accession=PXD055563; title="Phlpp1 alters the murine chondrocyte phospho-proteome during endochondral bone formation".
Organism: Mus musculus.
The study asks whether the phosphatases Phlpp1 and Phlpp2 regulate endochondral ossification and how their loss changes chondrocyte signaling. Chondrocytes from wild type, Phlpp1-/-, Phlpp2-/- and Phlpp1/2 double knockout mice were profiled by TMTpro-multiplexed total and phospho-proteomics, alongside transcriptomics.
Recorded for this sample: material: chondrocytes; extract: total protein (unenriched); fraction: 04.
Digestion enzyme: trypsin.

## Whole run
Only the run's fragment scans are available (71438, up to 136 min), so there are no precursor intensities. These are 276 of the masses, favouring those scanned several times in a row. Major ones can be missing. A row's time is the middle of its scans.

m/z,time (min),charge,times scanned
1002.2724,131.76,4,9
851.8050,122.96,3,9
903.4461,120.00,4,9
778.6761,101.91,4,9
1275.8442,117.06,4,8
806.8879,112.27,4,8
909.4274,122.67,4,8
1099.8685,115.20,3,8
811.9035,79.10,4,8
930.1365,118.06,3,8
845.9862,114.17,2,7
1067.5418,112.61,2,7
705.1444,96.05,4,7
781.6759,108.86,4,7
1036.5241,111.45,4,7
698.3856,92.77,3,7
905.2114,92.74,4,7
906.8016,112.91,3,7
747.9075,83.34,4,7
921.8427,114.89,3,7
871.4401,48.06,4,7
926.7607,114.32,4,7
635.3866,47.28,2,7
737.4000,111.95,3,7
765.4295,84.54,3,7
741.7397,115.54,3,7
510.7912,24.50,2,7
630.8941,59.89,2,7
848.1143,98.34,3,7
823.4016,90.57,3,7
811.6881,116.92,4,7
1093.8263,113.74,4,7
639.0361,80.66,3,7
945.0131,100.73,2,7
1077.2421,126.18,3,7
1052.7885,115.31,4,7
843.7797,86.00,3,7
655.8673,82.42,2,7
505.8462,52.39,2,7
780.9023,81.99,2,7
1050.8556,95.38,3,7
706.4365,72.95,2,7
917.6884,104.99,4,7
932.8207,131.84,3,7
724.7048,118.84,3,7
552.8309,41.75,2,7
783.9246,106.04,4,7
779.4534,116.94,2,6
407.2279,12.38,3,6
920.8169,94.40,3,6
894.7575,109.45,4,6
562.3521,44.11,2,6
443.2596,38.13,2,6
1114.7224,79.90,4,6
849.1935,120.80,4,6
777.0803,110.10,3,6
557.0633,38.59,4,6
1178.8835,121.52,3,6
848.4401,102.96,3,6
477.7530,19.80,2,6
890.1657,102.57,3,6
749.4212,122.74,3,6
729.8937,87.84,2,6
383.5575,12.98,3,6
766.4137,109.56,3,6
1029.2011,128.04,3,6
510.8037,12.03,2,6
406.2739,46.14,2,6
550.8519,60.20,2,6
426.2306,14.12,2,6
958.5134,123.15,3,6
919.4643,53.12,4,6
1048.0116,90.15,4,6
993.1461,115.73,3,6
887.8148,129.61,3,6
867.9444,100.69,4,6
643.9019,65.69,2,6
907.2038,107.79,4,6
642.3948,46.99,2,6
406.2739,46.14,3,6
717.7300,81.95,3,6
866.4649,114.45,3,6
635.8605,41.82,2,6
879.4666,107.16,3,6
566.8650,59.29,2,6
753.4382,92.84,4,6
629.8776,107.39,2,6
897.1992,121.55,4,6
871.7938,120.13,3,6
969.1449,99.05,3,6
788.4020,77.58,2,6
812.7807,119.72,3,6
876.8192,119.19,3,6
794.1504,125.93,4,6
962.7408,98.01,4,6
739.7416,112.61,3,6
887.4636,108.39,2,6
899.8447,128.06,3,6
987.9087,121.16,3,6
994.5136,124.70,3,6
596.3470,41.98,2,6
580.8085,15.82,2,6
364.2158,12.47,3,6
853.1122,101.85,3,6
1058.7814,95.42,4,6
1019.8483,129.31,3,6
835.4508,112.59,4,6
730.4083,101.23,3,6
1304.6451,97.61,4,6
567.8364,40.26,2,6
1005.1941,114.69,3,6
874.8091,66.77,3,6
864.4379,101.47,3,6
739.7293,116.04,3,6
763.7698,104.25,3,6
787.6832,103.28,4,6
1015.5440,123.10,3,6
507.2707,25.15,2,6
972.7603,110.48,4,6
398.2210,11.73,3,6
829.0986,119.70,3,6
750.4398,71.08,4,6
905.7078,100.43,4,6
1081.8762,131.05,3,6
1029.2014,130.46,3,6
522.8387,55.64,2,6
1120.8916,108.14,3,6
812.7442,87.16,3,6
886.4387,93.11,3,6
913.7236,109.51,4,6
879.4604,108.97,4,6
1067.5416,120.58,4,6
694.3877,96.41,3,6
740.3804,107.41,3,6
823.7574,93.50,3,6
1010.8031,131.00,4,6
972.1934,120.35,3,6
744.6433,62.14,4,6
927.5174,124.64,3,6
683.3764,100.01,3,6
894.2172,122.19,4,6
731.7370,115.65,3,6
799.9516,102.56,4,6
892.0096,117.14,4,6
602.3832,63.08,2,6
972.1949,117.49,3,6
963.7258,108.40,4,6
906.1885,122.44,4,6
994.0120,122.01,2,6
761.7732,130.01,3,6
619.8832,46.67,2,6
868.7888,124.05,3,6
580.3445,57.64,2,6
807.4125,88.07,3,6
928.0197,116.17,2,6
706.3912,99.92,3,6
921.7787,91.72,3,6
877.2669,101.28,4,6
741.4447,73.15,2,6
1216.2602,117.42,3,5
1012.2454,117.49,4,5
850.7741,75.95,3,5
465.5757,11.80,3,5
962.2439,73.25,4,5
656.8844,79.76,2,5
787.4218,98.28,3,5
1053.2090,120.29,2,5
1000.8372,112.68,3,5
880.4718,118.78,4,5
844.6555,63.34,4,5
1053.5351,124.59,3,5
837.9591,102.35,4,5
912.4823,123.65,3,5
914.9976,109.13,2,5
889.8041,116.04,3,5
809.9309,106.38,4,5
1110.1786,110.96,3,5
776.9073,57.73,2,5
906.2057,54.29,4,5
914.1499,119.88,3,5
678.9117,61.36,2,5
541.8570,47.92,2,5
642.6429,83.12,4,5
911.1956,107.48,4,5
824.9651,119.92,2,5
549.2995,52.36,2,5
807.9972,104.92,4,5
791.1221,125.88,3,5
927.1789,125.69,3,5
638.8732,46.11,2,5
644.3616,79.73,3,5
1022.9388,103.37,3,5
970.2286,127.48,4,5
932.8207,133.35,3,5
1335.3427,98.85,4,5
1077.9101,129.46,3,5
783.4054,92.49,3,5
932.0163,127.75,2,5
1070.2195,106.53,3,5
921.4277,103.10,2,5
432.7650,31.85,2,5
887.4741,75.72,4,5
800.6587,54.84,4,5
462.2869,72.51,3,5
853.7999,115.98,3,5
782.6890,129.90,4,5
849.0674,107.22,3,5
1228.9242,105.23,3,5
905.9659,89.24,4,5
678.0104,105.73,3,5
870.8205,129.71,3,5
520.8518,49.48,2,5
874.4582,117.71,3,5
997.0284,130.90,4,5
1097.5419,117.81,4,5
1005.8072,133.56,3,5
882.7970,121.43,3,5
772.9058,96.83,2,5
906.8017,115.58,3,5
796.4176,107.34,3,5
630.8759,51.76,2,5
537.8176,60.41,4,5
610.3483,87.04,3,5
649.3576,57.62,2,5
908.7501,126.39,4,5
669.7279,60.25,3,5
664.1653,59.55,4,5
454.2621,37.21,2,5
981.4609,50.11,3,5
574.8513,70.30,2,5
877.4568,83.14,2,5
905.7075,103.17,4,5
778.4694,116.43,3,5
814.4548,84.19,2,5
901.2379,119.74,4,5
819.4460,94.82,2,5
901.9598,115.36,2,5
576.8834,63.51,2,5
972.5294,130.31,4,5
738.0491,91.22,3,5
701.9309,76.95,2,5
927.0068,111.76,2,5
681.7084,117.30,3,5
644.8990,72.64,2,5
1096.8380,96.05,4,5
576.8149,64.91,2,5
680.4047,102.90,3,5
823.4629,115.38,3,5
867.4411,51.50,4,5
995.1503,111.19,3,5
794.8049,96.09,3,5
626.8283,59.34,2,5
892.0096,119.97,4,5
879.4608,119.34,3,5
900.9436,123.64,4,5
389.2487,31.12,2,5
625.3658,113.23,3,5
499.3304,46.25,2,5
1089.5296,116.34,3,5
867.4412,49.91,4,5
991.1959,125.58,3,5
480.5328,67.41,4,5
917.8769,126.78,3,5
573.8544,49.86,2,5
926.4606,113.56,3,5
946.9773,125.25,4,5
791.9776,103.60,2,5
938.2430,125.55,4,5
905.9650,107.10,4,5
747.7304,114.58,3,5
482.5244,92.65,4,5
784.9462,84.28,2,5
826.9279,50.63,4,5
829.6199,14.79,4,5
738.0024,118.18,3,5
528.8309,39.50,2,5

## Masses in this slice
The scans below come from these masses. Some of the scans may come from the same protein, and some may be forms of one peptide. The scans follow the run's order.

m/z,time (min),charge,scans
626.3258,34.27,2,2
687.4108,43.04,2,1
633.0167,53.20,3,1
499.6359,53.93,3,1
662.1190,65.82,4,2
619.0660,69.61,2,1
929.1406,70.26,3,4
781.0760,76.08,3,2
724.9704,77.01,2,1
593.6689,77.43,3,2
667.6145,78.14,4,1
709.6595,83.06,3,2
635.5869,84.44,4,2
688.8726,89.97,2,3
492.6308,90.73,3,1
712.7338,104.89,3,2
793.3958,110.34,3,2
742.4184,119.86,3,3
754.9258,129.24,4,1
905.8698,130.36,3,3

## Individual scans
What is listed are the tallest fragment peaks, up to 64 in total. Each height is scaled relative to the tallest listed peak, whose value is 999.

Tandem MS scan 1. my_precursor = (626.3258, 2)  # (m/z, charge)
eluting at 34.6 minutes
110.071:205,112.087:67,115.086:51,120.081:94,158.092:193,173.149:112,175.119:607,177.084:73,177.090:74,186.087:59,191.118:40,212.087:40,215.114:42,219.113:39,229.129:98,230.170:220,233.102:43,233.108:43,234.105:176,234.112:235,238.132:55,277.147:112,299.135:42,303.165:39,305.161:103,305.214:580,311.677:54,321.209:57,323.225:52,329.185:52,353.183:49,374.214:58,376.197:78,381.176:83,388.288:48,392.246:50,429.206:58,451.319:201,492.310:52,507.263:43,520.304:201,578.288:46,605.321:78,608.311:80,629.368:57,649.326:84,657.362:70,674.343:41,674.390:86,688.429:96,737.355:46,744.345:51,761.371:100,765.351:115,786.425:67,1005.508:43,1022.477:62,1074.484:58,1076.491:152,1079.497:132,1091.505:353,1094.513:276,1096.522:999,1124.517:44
Assignments: 175.119 is y1, 305.214 is whole tag, 158.092 is y1-NH3, 765.351 is b4, 761.371 is y7, 605.321 is b3, 112.087 is Imm-R-NH3, 374.214 is y4, 744.345 is y7-NH3, 737.355 is a4, 215.114 is y2-NH3
Proposed peptide: (+304.21)-GENC(+57.02)IAAGR
Estimated confidence: 99%
Runners-up: nothing close

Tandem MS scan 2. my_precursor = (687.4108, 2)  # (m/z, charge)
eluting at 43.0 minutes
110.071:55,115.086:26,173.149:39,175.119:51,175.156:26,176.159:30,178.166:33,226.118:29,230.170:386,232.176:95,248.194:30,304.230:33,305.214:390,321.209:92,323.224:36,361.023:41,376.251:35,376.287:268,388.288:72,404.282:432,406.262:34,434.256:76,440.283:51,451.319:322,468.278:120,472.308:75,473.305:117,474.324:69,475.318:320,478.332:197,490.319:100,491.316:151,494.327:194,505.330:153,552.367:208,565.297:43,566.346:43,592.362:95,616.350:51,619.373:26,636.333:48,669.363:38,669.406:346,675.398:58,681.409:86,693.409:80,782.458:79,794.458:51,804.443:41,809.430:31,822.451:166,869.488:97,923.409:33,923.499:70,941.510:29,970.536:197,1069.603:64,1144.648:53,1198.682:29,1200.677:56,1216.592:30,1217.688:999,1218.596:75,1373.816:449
Assignments: 1373.816 is precursor, 404.282 is b1, 305.214 is whole tag, 451.319 is y1, 376.287 is a1, 552.367 is y2, 970.536 is y6, 822.451 is b5, 505.330 is b2, 869.488 is y5, 592.362 is b3, 681.409 is y3, 693.409 is b4, 782.458 is y4, 923.499 is b6, 675.398 is b4-H2O, 794.458 is a5, 804.443 is b5-H2O
Proposed peptide: (+304.21)-VTSTETK(+304.21)
Estimated confidence: 99%
Runners-up: nothing close

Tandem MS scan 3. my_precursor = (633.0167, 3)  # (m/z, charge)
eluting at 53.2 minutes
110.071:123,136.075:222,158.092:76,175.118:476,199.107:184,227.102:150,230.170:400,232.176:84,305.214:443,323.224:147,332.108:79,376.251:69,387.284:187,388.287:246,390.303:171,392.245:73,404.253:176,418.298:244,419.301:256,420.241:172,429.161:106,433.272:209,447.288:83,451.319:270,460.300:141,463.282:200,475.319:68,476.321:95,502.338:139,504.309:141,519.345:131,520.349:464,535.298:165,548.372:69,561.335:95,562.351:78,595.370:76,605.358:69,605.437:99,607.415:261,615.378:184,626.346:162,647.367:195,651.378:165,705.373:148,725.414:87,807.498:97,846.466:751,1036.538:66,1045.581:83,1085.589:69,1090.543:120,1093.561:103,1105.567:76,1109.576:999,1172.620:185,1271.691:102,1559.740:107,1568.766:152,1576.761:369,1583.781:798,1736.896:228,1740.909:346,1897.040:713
Assignments: 175.118 is y1, 305.214 is whole tag, 607.415 is y2, 136.075 is Imm-Y, 463.282 is b2, 1172.620 is y7, 404.253 is y4++, 626.346 is b3, 1090.543 is b7, 1271.691 is y8, 807.498 is y4, 725.414 is b4, 158.092 is y1-NH3, 392.245 is b1, 1085.589 is y6
Proposed peptide: (+304.21)-SAYVSYDAEK(+304.21)R
Estimated confidence: 99%
Runners-up: nothing close

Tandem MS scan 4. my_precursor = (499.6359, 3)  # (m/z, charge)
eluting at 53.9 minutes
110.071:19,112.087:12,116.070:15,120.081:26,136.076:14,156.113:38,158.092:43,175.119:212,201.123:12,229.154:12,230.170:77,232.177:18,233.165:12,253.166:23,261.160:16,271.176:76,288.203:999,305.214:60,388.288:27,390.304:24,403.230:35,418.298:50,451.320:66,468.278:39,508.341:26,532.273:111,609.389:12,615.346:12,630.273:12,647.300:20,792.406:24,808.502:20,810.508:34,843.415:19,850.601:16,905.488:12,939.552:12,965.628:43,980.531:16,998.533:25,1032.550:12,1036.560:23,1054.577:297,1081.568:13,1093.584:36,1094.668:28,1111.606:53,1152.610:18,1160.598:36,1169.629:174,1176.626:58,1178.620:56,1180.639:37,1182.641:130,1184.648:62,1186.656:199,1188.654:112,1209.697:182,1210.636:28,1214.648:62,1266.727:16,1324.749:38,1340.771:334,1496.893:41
Assignments: 288.203 is y2, 175.119 is y1, 1209.697 is b5, 532.273 is y4, 271.176 is y2-NH3, 305.214 is whole tag, 418.298 is b1, 965.628 is b3, 158.092 is y1-NH3, 1496.893 is precursor, 403.230 is y3, 1094.668 is b4, 792.406 is int K(+304.21)DED, 390.304 is a1, 647.300 is y5, 850.601 is b2, 112.087 is Imm-R-NH3, 630.273 is y5-NH3
Proposed peptide: (+304.21)-LK(+304.21)DEDLR
Estimated confidence: 99%
Runners-up: nothing close

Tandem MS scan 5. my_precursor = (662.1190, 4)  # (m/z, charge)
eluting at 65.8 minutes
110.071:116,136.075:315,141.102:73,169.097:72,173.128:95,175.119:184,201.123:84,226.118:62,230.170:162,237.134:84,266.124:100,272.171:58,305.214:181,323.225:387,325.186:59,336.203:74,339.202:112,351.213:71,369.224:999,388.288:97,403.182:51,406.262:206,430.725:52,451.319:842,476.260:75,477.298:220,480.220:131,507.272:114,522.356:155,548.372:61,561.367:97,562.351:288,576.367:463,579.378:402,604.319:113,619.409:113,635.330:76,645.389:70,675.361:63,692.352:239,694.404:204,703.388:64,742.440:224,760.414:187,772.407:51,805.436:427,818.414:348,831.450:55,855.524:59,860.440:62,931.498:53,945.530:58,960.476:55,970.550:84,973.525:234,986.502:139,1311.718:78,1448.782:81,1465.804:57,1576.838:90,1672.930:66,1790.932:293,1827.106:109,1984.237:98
Assignments: 451.319 is y1, 805.436 is b5, 579.378 is y2, 136.075 is Imm-Y, 1790.932 is b14, 562.351 is y2-NH3, 973.525 is b7, 742.440 is y3, 305.214 is whole tag, 480.220 is int HQVD, 110.071 is Imm-H, 604.319 is int PLQHQ, 339.202 is int PLQ, 561.367 is y2-H2O, 1576.838 is b12, 970.550 is y5, 1448.782 is b11, 1311.718 is b10, 476.260 is int PLQH, 1672.930 is y11, 703.388 is int PLQHQV, 855.524 is y4, 945.530 is a7
Proposed peptide: (+304.21)-LGQSDPAPLQHQVDIYQK(+304.21)
Estimated confidence: 99%
Runners-up: nothing close

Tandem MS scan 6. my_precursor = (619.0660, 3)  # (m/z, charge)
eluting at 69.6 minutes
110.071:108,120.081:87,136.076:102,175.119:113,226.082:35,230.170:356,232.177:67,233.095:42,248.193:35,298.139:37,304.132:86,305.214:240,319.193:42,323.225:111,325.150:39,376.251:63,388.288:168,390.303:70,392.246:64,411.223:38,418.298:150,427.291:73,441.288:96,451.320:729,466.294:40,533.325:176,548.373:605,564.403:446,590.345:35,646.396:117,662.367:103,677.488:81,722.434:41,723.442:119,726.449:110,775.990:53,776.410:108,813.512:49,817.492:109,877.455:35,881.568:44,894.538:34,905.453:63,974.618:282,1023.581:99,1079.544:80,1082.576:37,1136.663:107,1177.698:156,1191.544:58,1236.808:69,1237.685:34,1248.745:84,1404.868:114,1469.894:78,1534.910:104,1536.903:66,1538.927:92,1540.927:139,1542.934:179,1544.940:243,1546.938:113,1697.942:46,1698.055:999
Assignments: 451.320 is y1, 564.403 is y2, 974.618 is y6, 305.214 is whole tag, 646.396 is b7++, 1404.868 is b8, 441.288 is b3++, 677.488 is y3, 392.246 is b1, 881.568 is b3, 411.223 is int PAEL, 298.139 is int PAE
Proposed peptide: (+304.21)-SGK(+304.21)PAELLK(+304.21)
Estimated confidence: 99%
Runners-up: nothing close

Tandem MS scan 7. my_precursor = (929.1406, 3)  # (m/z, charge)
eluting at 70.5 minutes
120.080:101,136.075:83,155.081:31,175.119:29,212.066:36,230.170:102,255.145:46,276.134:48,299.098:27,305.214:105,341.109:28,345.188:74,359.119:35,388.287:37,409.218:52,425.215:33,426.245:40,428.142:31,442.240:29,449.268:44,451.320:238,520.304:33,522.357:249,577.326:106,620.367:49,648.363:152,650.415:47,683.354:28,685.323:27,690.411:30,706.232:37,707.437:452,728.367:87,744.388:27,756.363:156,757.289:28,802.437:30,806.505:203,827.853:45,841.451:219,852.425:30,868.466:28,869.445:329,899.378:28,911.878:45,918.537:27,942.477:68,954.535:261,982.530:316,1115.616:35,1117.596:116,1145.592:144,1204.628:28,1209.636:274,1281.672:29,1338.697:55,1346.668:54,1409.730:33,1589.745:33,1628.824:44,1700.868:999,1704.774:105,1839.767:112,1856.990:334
Assignments: 707.437 is y4, 869.445 is b8, 982.530 is b9, 954.535 is a9, 522.357 is y2, 451.320 is y1, 841.451 is a8, 806.505 is y5, 756.363 is b7, 1145.592 is b10, 1117.596 is a10, 1704.774 is b15, 305.214 is whole tag, 120.080 is Imm-F, 728.367 is a7, 136.075 is Imm-Y, 345.188 is b3, 1346.668 is b12, 276.134 is int FQ, 650.415 is y3, 359.119 is int NED, 1589.745 is b14, 425.215 is b4-NH3, 690.411 is y4-NH3, 852.425 is b8-NH3, 442.240 is b4, 341.109 is int NED-H2O, 685.323 is b6
Proposed peptide: TSRPENAIIYSNNEDFQVGQAK(+304.21)
Estimated confidence: 99%
Runners-up: nothing close

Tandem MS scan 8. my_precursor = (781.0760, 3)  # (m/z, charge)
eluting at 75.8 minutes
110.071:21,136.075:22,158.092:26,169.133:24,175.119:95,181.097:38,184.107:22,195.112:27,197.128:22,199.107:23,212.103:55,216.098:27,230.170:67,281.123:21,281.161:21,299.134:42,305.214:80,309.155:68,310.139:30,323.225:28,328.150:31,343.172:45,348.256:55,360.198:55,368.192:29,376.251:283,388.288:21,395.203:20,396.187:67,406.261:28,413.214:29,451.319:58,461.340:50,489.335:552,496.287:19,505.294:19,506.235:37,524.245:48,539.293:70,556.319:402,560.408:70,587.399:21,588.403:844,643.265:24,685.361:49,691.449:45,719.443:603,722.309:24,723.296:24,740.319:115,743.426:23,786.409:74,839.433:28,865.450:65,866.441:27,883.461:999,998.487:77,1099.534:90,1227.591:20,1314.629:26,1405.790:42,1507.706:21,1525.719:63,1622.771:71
Assignments: 883.461 is y9, 588.403 is b3, 719.443 is b4, 489.335 is b2, 556.319 is y6, 376.251 is b1, 175.119 is y1, 1099.534 is y11, 305.214 is whole tag, 998.487 is y10, 786.409 is y8, 1622.771 is y16, 539.293 is y6-NH3, 560.408 is a3, 309.155 is int PPN, 396.187 is int PPNS, 865.450 is y9-H2O, 1525.719 is y15, 212.103 is int PN, 360.198 is y4, 348.256 is a1, 461.340 is a2, 685.361 is y7, 524.245 is int PPNSQ, 691.449 is a4, 343.172 is y4-NH3, 299.134 is int PNS, 181.097 is int PT-H2O, 328.150 is int PTE, 310.139 is int PTE-H2O, 866.441 is y9-NH3, 216.098 is int SQ, 195.112 is int PP, 1314.629 is y13, 158.092 is y1-NH3, 643.265 is int PNSQTD, 169.133 is int PV-CO, 199.107 is int PT, 197.128 is int PV, 184.107 is int PN-CO, 1507.706 is y15-H2O, 281.123 is int PNS-H2O, 1227.591 is y12
Proposed peptide: (+304.21)-ALVMPPNSQTDPTEPVGGAR
Estimated confidence: 99%
Runners-up: nothing close

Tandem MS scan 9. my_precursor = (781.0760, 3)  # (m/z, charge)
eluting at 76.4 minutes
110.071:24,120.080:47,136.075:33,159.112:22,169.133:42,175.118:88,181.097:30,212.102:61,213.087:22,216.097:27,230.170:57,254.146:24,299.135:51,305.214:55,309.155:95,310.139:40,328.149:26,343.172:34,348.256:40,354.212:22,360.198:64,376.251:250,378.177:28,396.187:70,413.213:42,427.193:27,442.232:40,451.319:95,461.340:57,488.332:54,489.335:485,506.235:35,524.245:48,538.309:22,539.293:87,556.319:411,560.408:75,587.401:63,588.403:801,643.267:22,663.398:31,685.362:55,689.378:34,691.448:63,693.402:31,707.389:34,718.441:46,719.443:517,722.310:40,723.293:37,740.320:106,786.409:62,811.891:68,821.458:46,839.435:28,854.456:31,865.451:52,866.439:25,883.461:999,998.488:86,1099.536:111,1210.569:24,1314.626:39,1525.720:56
Same precursor as scan 8. Recurring here: that scan's y6, y7, y8, y9, y10, y11, y13 and y15.
Assignments: 883.461 is y9, 588.403 is b3, 719.443 is b4, 489.335 is b2, 556.319 is y6, 376.251 is b1, 1099.536 is y11, 309.155 is int PPN, 175.118 is y1, 539.293 is y6-NH3, 998.488 is y10, 560.408 is a3, 396.187 is int PPNS, 811.891 is y16++, 360.198 is y4, 691.448 is a4, 786.409 is y8, 212.102 is int PN, 461.340 is a2, 1525.720 is y15, 305.214 is whole tag, 685.362 is y7, 865.451 is y9-H2O, 299.135 is int PNS, 524.245 is int PPNSQ, 310.139 is int PTE-H2O, 348.256 is a1, 442.232 is y9++, 1314.626 is y13, 343.172 is y4-NH3, 216.097 is int SQ, 427.193 is int PNSQ, 328.149 is int PTE, 866.439 is y9-NH3, 1210.569 is y12-NH3, 213.087 is int DP, 643.267 is int PNSQTD
Proposed peptide: (+304.21)-ALVMPPNSQTDPTEPVGGAR
Estimated confidence: 99%
Runners-up: nothing close

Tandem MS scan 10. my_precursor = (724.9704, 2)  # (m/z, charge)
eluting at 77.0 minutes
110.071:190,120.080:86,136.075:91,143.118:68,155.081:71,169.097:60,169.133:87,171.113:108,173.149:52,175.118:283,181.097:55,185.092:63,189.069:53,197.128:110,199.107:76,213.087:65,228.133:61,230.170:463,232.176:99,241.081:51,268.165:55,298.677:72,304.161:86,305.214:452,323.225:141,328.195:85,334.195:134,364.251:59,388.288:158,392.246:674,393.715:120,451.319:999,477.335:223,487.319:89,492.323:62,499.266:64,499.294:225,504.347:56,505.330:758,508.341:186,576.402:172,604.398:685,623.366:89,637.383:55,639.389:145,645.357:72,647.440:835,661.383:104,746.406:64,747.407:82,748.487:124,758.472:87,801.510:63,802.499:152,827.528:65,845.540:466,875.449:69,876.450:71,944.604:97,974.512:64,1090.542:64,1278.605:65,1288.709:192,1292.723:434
Assignments: 451.319 is y1, 647.440 is y3, 505.330 is b2, 604.398 is b3, 392.246 is b1, 845.540 is y5, 305.214 is whole tag, 477.335 is a2, 576.402 is a3, 802.499 is b5, 748.487 is y4, 197.128 is int VP, 171.113 is int PT-CO, 944.604 is y6, 487.319 is b2-H2O, 169.133 is int VP-CO, 199.107 is int PT, 827.528 is y5-H2O, 364.251 is a1, 181.097 is int PT-H2O
Proposed peptide: (+304.21)-SIVPTPVK(+304.21)
Estimated confidence: 99%
Runners-up: nothing close

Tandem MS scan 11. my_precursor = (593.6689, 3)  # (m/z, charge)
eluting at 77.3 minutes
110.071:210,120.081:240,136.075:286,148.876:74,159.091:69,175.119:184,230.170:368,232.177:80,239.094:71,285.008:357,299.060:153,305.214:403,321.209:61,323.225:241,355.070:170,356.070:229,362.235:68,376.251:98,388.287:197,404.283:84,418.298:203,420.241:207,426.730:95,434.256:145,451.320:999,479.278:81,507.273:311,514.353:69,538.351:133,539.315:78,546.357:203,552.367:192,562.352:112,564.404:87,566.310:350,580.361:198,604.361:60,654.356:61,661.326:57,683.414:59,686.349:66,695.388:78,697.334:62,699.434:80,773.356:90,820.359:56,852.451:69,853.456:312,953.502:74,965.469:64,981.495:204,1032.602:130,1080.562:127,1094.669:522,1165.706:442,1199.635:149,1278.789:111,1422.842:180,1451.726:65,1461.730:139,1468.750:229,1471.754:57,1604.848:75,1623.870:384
Assignments: 451.320 is y1, 305.214 is whole tag, 120.081 is Imm-F, 981.495 is b5, 552.367 is y2, 1080.562 is b6, 426.730 is b4++, 699.434 is y3, 953.502 is a5, 852.451 is b4
Proposed peptide: (+304.21)-REFDEVFTK(+304.21)
Estimated confidence: 98%
Runners-up: nothing close

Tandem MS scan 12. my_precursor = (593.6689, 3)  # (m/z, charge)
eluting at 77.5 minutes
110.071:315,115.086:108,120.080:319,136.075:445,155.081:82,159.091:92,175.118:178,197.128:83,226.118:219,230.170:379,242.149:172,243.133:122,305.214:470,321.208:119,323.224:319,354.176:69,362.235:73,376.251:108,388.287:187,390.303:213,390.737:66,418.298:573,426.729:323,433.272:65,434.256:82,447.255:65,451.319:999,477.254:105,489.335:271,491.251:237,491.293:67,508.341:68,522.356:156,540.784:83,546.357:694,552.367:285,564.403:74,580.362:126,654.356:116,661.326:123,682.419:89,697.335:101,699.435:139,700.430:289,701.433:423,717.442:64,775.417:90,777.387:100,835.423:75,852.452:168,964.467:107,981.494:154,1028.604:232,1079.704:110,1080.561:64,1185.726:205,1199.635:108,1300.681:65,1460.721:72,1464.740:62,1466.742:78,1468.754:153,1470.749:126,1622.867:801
Same precursor as scan 11 and at about the same time. Shared peaks include scan 11's b4, b4++, b5, b6, y1, y2 and y3.
Assignments: 451.319 is y1, 305.214 is whole tag, 426.729 is b4++, 120.080 is Imm-F, 552.367 is y2, 491.251 is b5++, 852.452 is b4, 981.494 is b5, 699.435 is y3, 964.467 is b5-NH3, 540.784 is b6++, 835.423 is b4-NH3, 1300.681 is y8-H2O, 1080.561 is b6
Proposed peptide: (+304.21)-REFDEVFTK(+304.21)
Estimated confidence: 99%
Runners-up: nothing close

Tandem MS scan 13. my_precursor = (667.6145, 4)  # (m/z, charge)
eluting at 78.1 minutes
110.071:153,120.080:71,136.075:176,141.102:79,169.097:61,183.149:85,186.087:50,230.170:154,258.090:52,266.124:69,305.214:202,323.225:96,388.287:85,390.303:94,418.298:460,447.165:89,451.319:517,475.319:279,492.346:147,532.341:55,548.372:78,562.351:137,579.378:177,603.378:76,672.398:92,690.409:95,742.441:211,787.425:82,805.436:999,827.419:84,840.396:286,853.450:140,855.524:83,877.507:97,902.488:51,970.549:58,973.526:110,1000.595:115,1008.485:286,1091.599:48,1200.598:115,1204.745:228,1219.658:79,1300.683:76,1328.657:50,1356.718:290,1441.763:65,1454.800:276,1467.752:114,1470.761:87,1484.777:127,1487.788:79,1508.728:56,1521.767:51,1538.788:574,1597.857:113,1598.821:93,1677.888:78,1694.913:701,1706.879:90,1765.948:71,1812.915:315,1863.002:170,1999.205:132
Relative to scan 5, this peptide measures about 21.98 Da heavier. The peaks in common include that scan's b5, b7, y1, y2, y3 and y4. Shifted by that mass: scan 5's b14 to 1812.915, y11 to 1694.913.
Assignments: 805.436 is b5, 1694.913 is y11, 451.319 is y1, 418.298 is b1, 1812.915 is b14, 1356.718 is y8, 475.319 is b2, 742.441 is y3, 305.214 is whole tag, 579.378 is y2, 136.075 is Imm-Y, 1863.002 is y13, 110.071 is Imm-H, 562.351 is y2-NH3, 1484.777 is y9, 1467.752 is y9-NH3, 1597.857 is y10, 973.526 is b7, 690.409 is b4, 390.303 is a1, 672.398 is b4-H2O, 855.524 is y4, 787.425 is b5-H2O, 141.102 is int PA-CO, 1219.658 is y7, 1677.888 is y11-NH3, 603.378 is b3, 1765.948 is y12, 266.124 is int QH, 169.097 is int PA, 902.488 is b6, 186.087 is int GQ, 1091.599 is y6
Proposed peptide: (+304.21)-LGQSDPAPLQHQVDIYQK(+304.21) plus a sodium ion in place of a proton (+21.982 Da), site not determined
Estimated confidence: 90%
Runners-up: nothing close

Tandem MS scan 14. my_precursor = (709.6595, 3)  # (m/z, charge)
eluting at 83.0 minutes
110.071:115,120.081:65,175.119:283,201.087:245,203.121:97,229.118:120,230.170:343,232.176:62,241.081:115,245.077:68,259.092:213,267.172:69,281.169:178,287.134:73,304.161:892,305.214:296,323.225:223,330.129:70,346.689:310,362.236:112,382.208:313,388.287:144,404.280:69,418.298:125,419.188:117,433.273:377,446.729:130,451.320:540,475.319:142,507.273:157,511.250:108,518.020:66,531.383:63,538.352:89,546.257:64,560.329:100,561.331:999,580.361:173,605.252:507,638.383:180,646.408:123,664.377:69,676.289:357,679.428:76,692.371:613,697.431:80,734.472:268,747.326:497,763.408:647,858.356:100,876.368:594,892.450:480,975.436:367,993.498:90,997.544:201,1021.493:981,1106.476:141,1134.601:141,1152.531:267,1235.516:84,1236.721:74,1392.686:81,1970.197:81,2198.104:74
Assignments: 561.331 is b2, 1021.493 is b6, 304.161 is y2, 763.408 is b4, 692.371 is b3, 876.368 is y8, 605.252 is y5, 747.326 is y7, 892.450 is b5, 433.273 is b1, 975.436 is y9, 676.289 is y6, 305.214 is whole tag, 175.119 is y1, 1152.531 is b7, 201.087 is int AE, 259.092 is int EE, 1106.476 is y10, 229.118 is int VE, 419.188 is y3, 241.081 is int EE-H2O, 858.356 is y8-H2O, 993.498 is a6, 1235.516 is y11, 287.134 is y2-NH3, 330.129 is int AEE, 664.377 is a3, 245.077 is int ED
Proposed peptide: (+304.21)-QQMAEEMVEAAGEDER
Estimated confidence: 99%
Runners-up: nothing close

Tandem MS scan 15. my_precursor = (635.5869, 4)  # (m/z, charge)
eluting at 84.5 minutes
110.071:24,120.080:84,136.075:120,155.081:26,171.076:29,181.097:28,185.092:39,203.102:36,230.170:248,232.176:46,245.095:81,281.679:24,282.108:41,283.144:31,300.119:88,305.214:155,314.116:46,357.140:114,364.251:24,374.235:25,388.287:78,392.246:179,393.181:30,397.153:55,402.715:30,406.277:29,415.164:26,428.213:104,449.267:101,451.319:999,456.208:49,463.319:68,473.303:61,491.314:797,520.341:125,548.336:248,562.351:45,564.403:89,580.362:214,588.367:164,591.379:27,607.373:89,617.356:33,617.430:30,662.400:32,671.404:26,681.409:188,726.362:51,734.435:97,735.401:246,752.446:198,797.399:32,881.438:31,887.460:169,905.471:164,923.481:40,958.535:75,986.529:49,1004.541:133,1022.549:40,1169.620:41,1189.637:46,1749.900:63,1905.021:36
Assignments: 451.319 is y1, 491.314 is b2, 735.401 is b4, 580.362 is y2, 752.446 is y4, 681.409 is y3, 392.246 is b1, 588.367 is b3, 905.471 is b6-H2O, 305.214 is whole tag, 1004.541 is b7-H2O, 136.075 is Imm-Y, 357.140 is int PSDG, 734.435 is y4-H2O, 300.119 is int PSD, 120.080 is Imm-F, 245.095 is int PM(+15.99), 463.319 is a2, 473.303 is b2-H2O, 456.208 is int PSDGV, 1189.637 is y9-H2O, 562.351 is y2-H2O, 282.108 is int PSD-H2O, 1169.620 is b8, 1022.549 is b7, 923.481 is b6, 185.092 is int PS, 671.404 is b4-CH4SO, 281.679 is y2-H2O++, 364.251 is a1
Proposed peptide: (+304.21)-SVPM(+15.99)STVFYPSDGVATEK(+304.21)
Estimated confidence: 99%
Runners-up: nothing close

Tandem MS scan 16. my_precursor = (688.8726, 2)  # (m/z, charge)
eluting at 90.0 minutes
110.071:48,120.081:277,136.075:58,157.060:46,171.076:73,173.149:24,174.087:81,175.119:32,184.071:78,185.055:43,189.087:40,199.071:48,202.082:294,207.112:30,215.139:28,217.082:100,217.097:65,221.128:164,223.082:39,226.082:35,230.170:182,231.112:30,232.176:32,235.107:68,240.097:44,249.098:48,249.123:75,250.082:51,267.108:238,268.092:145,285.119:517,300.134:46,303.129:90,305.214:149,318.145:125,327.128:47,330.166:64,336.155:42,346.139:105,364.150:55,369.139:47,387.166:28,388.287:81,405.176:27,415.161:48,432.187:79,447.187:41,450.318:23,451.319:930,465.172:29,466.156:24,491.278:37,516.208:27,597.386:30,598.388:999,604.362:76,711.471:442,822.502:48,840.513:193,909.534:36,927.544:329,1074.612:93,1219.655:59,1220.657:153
Assignments: 598.388 is y2, 451.319 is y1, 285.119 is b3-H2O, 711.471 is y3, 927.544 is y5, 202.082 is b2, 120.081 is Imm-F, 840.513 is y4, 221.128 is int TF-CO, 305.214 is whole tag, 318.145 is int STF-H2O, 346.139 is int FSE-H2O, 217.082 is int SE, 1074.612 is y6, 303.129 is b3, 174.087 is a2, 432.187 is b4-H2O, 184.071 is b2-H2O, 249.123 is int TF, 171.076 is int ST-H2O, 235.107 is int FS, 217.097 is int FS-H2O, 330.166 is int SEL, 364.150 is int FSE, 822.502 is y4-H2O, 199.071 is int SE-H2O, 185.055 is b2-NH3, 336.155 is int STF, 189.087 is int ST, 909.534 is y5-H2O, 231.112 is int TF-H2O, 207.112 is int FS-CO
Proposed peptide: NSTFSELFK(+304.21)
Estimated confidence: 99%
Runners-up: nothing close

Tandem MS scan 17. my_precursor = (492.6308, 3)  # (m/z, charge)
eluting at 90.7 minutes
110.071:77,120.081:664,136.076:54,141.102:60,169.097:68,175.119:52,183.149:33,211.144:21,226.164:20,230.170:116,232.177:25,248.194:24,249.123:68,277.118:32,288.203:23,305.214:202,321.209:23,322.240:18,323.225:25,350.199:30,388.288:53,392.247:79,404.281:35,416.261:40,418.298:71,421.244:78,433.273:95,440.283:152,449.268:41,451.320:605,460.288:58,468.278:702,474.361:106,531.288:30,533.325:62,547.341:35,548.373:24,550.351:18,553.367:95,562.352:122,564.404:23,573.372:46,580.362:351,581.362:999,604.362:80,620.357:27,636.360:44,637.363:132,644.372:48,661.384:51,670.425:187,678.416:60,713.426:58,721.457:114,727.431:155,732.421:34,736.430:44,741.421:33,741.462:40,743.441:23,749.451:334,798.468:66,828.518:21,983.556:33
Assignments: 581.362 is b2, 468.278 is b1, 120.081 is Imm-F, 451.320 is y1, 580.362 is y2, 749.451 is b4, 305.214 is whole tag, 727.431 is y3, 440.283 is a1, 562.352 is y2-H2O, 721.457 is a4, 553.367 is a2, 169.097 is int PA, 249.123 is int FE-CO, 798.468 is y4, 678.416 is b3, 141.102 is int PA-CO, 136.076 is Imm-Y, 183.149 is int LP-CO, 277.118 is int FE, 211.144 is int LP, 226.164 is y1++
Proposed peptide: (+304.21)-YLPAFEK(+304.21)
Estimated confidence: 99%
Runners-up: nothing close

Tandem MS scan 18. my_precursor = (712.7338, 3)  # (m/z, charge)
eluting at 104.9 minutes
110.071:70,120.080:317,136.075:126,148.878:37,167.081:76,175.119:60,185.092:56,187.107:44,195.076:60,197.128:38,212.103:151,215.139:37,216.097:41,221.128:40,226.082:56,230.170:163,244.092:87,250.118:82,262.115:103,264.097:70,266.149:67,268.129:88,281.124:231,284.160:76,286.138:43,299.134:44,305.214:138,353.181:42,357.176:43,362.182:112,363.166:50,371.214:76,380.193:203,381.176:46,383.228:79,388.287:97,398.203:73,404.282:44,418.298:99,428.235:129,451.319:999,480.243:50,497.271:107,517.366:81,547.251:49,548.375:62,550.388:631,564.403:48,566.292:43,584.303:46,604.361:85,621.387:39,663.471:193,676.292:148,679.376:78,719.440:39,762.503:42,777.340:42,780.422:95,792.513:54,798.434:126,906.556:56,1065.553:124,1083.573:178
Assignments: 451.319 is y1, 550.388 is y2, 120.080 is Imm-F, 281.124 is b3-H2O, 380.193 is b4-H2O, 663.471 is y3, 1083.573 is b11, 212.103 is b2, 676.292 is int PSTFNE, 305.214 is whole tag, 798.434 is b8, 1065.553 is b11-H2O, 497.271 is b5, 780.422 is b8-H2O, 268.129 is int TPS-H2O, 244.092 is int NE, 383.228 is int PSVV, 679.376 is b7-H2O, 284.160 is int PSV, 167.081 is int PS-H2O, 398.203 is b4, 266.149 is int PSV-H2O, 195.076 is b2-NH3, 906.556 is y5, 185.092 is int PS, 226.082 is int NE-H2O, 792.513 is y4, 363.166 is int TFN, 480.243 is b5-NH3, 547.251 is int PSTFN, 584.303 is b6, 381.176 is b4-NH3, 299.134 is b3, 187.107 is int SV, 566.292 is b6-H2O, 357.176 is int NEL, 286.138 is int TPS, 216.097 is int NE-CO, 197.128 is int LT-H2O, 215.139 is int LT
Proposed peptide: NPSVVSLTPSTFNELVK(+304.21)
Estimated confidence: 99%
Runners-up: nothing close

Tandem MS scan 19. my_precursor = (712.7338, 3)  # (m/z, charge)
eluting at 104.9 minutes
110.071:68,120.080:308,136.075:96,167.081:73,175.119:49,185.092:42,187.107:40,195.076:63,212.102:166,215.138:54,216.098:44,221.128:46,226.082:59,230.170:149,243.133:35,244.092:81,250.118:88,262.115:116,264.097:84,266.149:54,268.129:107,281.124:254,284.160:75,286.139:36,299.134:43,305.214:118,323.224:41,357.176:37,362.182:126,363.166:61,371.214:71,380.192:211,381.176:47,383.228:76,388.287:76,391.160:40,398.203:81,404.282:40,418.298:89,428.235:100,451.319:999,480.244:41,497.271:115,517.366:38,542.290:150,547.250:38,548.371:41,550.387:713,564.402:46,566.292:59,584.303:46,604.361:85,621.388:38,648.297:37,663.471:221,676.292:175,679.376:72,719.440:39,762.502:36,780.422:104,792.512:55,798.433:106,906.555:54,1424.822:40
The same precursor as scan 18 and at about the same time. The peaks in common include scan 18's b5, b6, b8, y1, y2, y3, y4 and y5.
Assignments: 451.319 is y1, 550.387 is y2, 120.080 is Imm-F, 281.124 is b3-H2O, 663.471 is y3, 380.192 is b4-H2O, 676.292 is int PSTFNE, 212.102 is b2, 305.214 is whole tag, 497.271 is b5, 268.129 is int TPS-H2O, 798.433 is b8, 780.422 is b8-H2O, 244.092 is int NE, 398.203 is b4, 383.228 is int PSVV, 284.160 is int PSV, 167.081 is int PS-H2O, 679.376 is b7-H2O, 195.076 is b2-NH3, 363.166 is int TFN, 566.292 is b6-H2O, 226.082 is int NE-H2O, 792.512 is y4, 906.555 is y5, 215.138 is int LT, 266.149 is int PSV-H2O, 381.176 is b4-NH3, 584.303 is b6, 216.098 is int NE-CO, 299.134 is b3, 185.092 is int PS, 480.244 is b5-NH3, 391.160 is int FNE, 187.107 is int SV, 547.250 is int PSTFN, 357.176 is int NEL, 286.139 is int TPS, 243.133 is int EL
Proposed peptide: NPSVVSLTPSTFNELVK(+304.21)
Estimated confidence: 99%
Runners-up: nothing close

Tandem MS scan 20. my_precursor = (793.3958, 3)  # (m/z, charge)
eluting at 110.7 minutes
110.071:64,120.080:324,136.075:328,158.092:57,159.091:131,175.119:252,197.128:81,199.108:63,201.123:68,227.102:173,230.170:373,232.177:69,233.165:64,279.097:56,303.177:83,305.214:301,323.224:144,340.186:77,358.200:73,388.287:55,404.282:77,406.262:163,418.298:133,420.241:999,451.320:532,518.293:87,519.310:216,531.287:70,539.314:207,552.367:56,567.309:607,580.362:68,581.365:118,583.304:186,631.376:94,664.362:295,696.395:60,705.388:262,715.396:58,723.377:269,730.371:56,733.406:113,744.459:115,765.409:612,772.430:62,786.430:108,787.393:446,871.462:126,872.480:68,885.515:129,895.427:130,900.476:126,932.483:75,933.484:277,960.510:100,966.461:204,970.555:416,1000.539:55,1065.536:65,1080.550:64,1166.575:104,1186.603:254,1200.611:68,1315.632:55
Assignments: 787.393 is b4, 970.555 is y8, 136.075 is Imm-Y, 120.080 is Imm-F, 305.214 is whole tag, 175.119 is y1, 583.304 is b2, 900.476 is b5, 744.459 is y6, 631.376 is y5, 518.293 is y4, 340.186 is int PEI, 872.480 is a5, 1200.611 is y10, 158.092 is y1-NH3, 730.371 is b3, 1315.632 is y11
Proposed peptide: (+304.21)-YDFGIYDDDPEIITLER
Estimated confidence: 98%
Runners-up: nothing close
Probably co-isolated: (+304.21)-TPETAEFLGEDLLQVEQR/3 at m/z 793.75, with 303.177 is y2, 531.287 is y4, 733.406 is b4, 772.430 is y6, 885.515 is y7, 933.484 is b6, 1000.539 is y8, 1080.550 is b7, 1186.603 is y10

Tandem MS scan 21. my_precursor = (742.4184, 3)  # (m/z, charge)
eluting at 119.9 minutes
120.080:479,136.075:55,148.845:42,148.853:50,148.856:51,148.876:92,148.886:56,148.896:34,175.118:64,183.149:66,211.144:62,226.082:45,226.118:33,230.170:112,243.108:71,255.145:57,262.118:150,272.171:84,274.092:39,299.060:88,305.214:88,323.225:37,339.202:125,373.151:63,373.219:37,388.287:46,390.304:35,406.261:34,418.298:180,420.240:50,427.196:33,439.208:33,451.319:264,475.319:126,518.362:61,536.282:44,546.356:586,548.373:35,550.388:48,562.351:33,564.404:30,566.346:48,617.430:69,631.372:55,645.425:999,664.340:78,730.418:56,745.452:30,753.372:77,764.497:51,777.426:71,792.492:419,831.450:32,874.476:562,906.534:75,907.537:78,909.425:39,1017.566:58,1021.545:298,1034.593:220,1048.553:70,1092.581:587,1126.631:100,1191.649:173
Assignments: 645.425 is b4, 1092.581 is y9, 546.356 is b3, 874.476 is y7, 120.080 is Imm-F, 792.492 is b5, 1021.545 is y8, 1034.593 is b7, 418.298 is b1, 1191.649 is y10, 262.118 is int FN, 475.319 is b2, 339.202 is int PLQ, 305.214 is whole tag, 272.171 is y2, 907.537 is b6 isotope, 664.340 is y5, 906.534 is b6, 777.426 is y6, 243.108 is int NQ, 617.430 is a4, 183.149 is int PL-CO, 175.118 is y1, 211.144 is int PL, 518.362 is a3, 1017.566 is b7-NH3, 255.145 is y2-NH3, 136.075 is Imm-Y, 764.497 is a5, 536.282 is y4, 373.219 is y3, 390.304 is a1
Proposed peptide: (+304.21)-LGAVFNQVAFPLQYTPR
Estimated confidence: 99%
Runners-up: nothing close

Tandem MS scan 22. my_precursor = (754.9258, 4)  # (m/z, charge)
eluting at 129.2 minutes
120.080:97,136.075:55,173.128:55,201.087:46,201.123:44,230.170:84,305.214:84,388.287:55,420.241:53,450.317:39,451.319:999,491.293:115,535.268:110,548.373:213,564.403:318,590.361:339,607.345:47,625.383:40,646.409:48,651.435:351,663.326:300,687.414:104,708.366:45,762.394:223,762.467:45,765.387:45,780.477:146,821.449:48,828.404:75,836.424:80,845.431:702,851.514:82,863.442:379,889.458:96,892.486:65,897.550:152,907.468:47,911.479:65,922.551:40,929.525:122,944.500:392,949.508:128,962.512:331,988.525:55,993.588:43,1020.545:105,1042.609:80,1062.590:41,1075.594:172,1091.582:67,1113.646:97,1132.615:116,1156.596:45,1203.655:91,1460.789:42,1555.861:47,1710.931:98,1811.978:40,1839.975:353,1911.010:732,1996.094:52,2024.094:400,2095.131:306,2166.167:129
Assignments: 451.319 is y1, 1911.010 is b16, 845.431 is b5-H2O, 2024.094 is b17, 944.500 is b6-H2O, 863.442 is b5, 1839.975 is b15, 651.435 is y3, 962.512 is b6, 564.403 is y2, 2095.131 is b18, 663.326 is b3, 762.394 is b4, 1075.594 is b7, 780.477 is y4, 2166.167 is b19, 1132.615 is b8, 535.268 is b2, 1710.931 is b14, 1203.655 is b9, 305.214 is whole tag, 851.514 is y5, 911.479 is b15-H2O++, 173.128 is int VT-CO, 420.241 is b1, 1996.094 is a17, 1555.861 is b13-H2O, 201.087 is int EA, 762.467 is y4-H2O, 201.123 is int VT, 993.588 is y7, 1460.789 is b12, 1811.978 is a15, 922.551 is y6
Proposed peptide: (+304.21)-DDQVTVIGAGVTLHEALAAAESLK(+304.21)
Estimated confidence: 99%
Runners-up: nothing close

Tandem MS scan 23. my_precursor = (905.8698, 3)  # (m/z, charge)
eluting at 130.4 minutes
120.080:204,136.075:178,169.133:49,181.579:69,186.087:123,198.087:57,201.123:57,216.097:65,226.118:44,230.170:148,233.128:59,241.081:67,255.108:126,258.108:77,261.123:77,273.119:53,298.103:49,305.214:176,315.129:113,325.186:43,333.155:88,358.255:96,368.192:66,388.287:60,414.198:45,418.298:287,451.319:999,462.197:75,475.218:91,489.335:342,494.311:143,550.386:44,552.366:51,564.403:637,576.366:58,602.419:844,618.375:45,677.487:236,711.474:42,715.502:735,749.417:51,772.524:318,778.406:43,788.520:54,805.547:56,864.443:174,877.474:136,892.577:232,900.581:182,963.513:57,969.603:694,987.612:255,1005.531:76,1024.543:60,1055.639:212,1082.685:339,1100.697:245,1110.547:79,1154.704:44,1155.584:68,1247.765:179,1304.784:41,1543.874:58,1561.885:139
Assignments: 451.319 is y1, 602.419 is b3, 715.502 is b4, 969.603 is b7-H2O, 564.403 is y2, 489.335 is b2, 1082.685 is b8-H2O, 772.524 is b5, 418.298 is b1, 987.612 is b7, 1100.697 is b8, 677.487 is y3, 892.577 is y5, 1055.639 is y6, 120.080 is Imm-F, 900.581 is b6, 1247.765 is b9, 136.075 is Imm-Y, 305.214 is whole tag, 1561.885 is b12, 255.108 is int GQS-H2O, 186.087 is int GQ, 315.129 is int GQE, 333.155 is int FGQ, 258.108 is int QE, 462.197 is int FGQE, 216.097 is int QS, 1543.874 is b12-H2O, 198.087 is int QS-H2O, 201.123 is int SL, 805.547 is y4, 788.520 is y4-NH3, 273.119 is int GQS, 414.198 is int GQEV, 1154.704 is y7, 1304.784 is b10
Proposed peptide: (+304.21)-LALIGQSLFGQEVYSQLLK(+304.21)
Estimated confidence: 99%
Runners-up: nothing close

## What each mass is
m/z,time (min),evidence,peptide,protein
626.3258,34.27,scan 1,(+304.21)-GENC(+57.02)IAAGR,Aldh1l2 (or a close relative)
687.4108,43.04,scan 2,(+304.21)-VTSTETK(+304.21),Rnf40
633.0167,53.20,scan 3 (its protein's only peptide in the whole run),(+304.21)-SAYVSYDAEK(+304.21)R,Tmem106b (rests on one peptide)
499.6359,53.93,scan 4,(+304.21)-LK(+304.21)DEDLR,Dnajc10 (or a close relative)
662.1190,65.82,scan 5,(+304.21)-LGQSDPAPLQHQVDIYQK(+304.21),Tkt
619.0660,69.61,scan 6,(+304.21)-SGK(+304.21)PAELLK(+304.21),Tkt
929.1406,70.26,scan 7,TSRPENAIIYSNNEDFQVGQAK(+304.21),Tkt
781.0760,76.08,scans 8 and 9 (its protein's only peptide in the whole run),(+304.21)-ALVMPPNSQTDPTEPVGGAR,Peg10 (rests on one peptide)
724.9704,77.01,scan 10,(+304.21)-SIVPTPVK(+304.21),Hmgcl
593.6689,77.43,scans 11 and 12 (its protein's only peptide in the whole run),(+304.21)-REFDEVFTK(+304.21),Ccdc117 (rests on one peptide)
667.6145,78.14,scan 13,"(+304.21)-LGQSDPAPLQHQVDIYQK(+304.21) plus a sodium ion in place of a proton (+21.982 Da), site not determined",Tkt
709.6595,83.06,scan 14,(+304.21)-QQMAEEMVEAAGEDER,Sf3b3
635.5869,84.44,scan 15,(+304.21)-SVPM(+15.99)STVFYPSDGVATEK(+304.21),Tkt
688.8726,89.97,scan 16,NSTFSELFK(+304.21),Tkt
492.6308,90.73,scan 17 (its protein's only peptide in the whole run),(+304.21)-YLPAFEK(+304.21),Gsta1 (or a close relative) (rests on one peptide)
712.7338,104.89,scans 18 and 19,NPSVVSLTPSTFNELVK(+304.21),Dnajc10
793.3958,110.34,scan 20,(+304.21)-YDFGIYDDDPEIITLER,Dnajc10
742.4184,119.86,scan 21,(+304.21)-LGAVFNQVAFPLQYTPR,Sf3b3
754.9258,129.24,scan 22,(+304.21)-DDQVTVIGAGVTLHEALAAAESLK(+304.21),Tkt
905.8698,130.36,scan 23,(+304.21)-LALIGQSLFGQEVYSQLLK(+304.21),Aldh1l2

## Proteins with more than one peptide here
- Scans 1 and 23: 2 peptides of Mitochondrial 10-formyltetrahydrofolate dehydrogenase (Aldh1l2, Q8K009). These scans cover residues 25-43 and 725-733 of its 923 residues. 1 of the peptides could also come from a close relative.
- Scans 4, 18, 19 and 20: 3 peptides of DnaJ homolog subfamily C member 10 (Dnajc10, Q9DC23). These scans cover residues 87-93, 120-136 and 555-571 of its 793 residues. 1 of the peptides could also come from a close relative.
- Scans 5, 6, 7, 13, 15, 16 and 22: 6 peptides of Transketolase (Tkt, P40142). These scans cover residues 187-204, 344-352, 439-456, 472-493, 500-523 and 595-603 of its 623 residues.
- Scans 14 and 21: 2 peptides of Splicing factor 3B subunit 3 (Sf3b3, Q921M3). These scans cover residues 770-786 and 817-832 of its 1217 residues.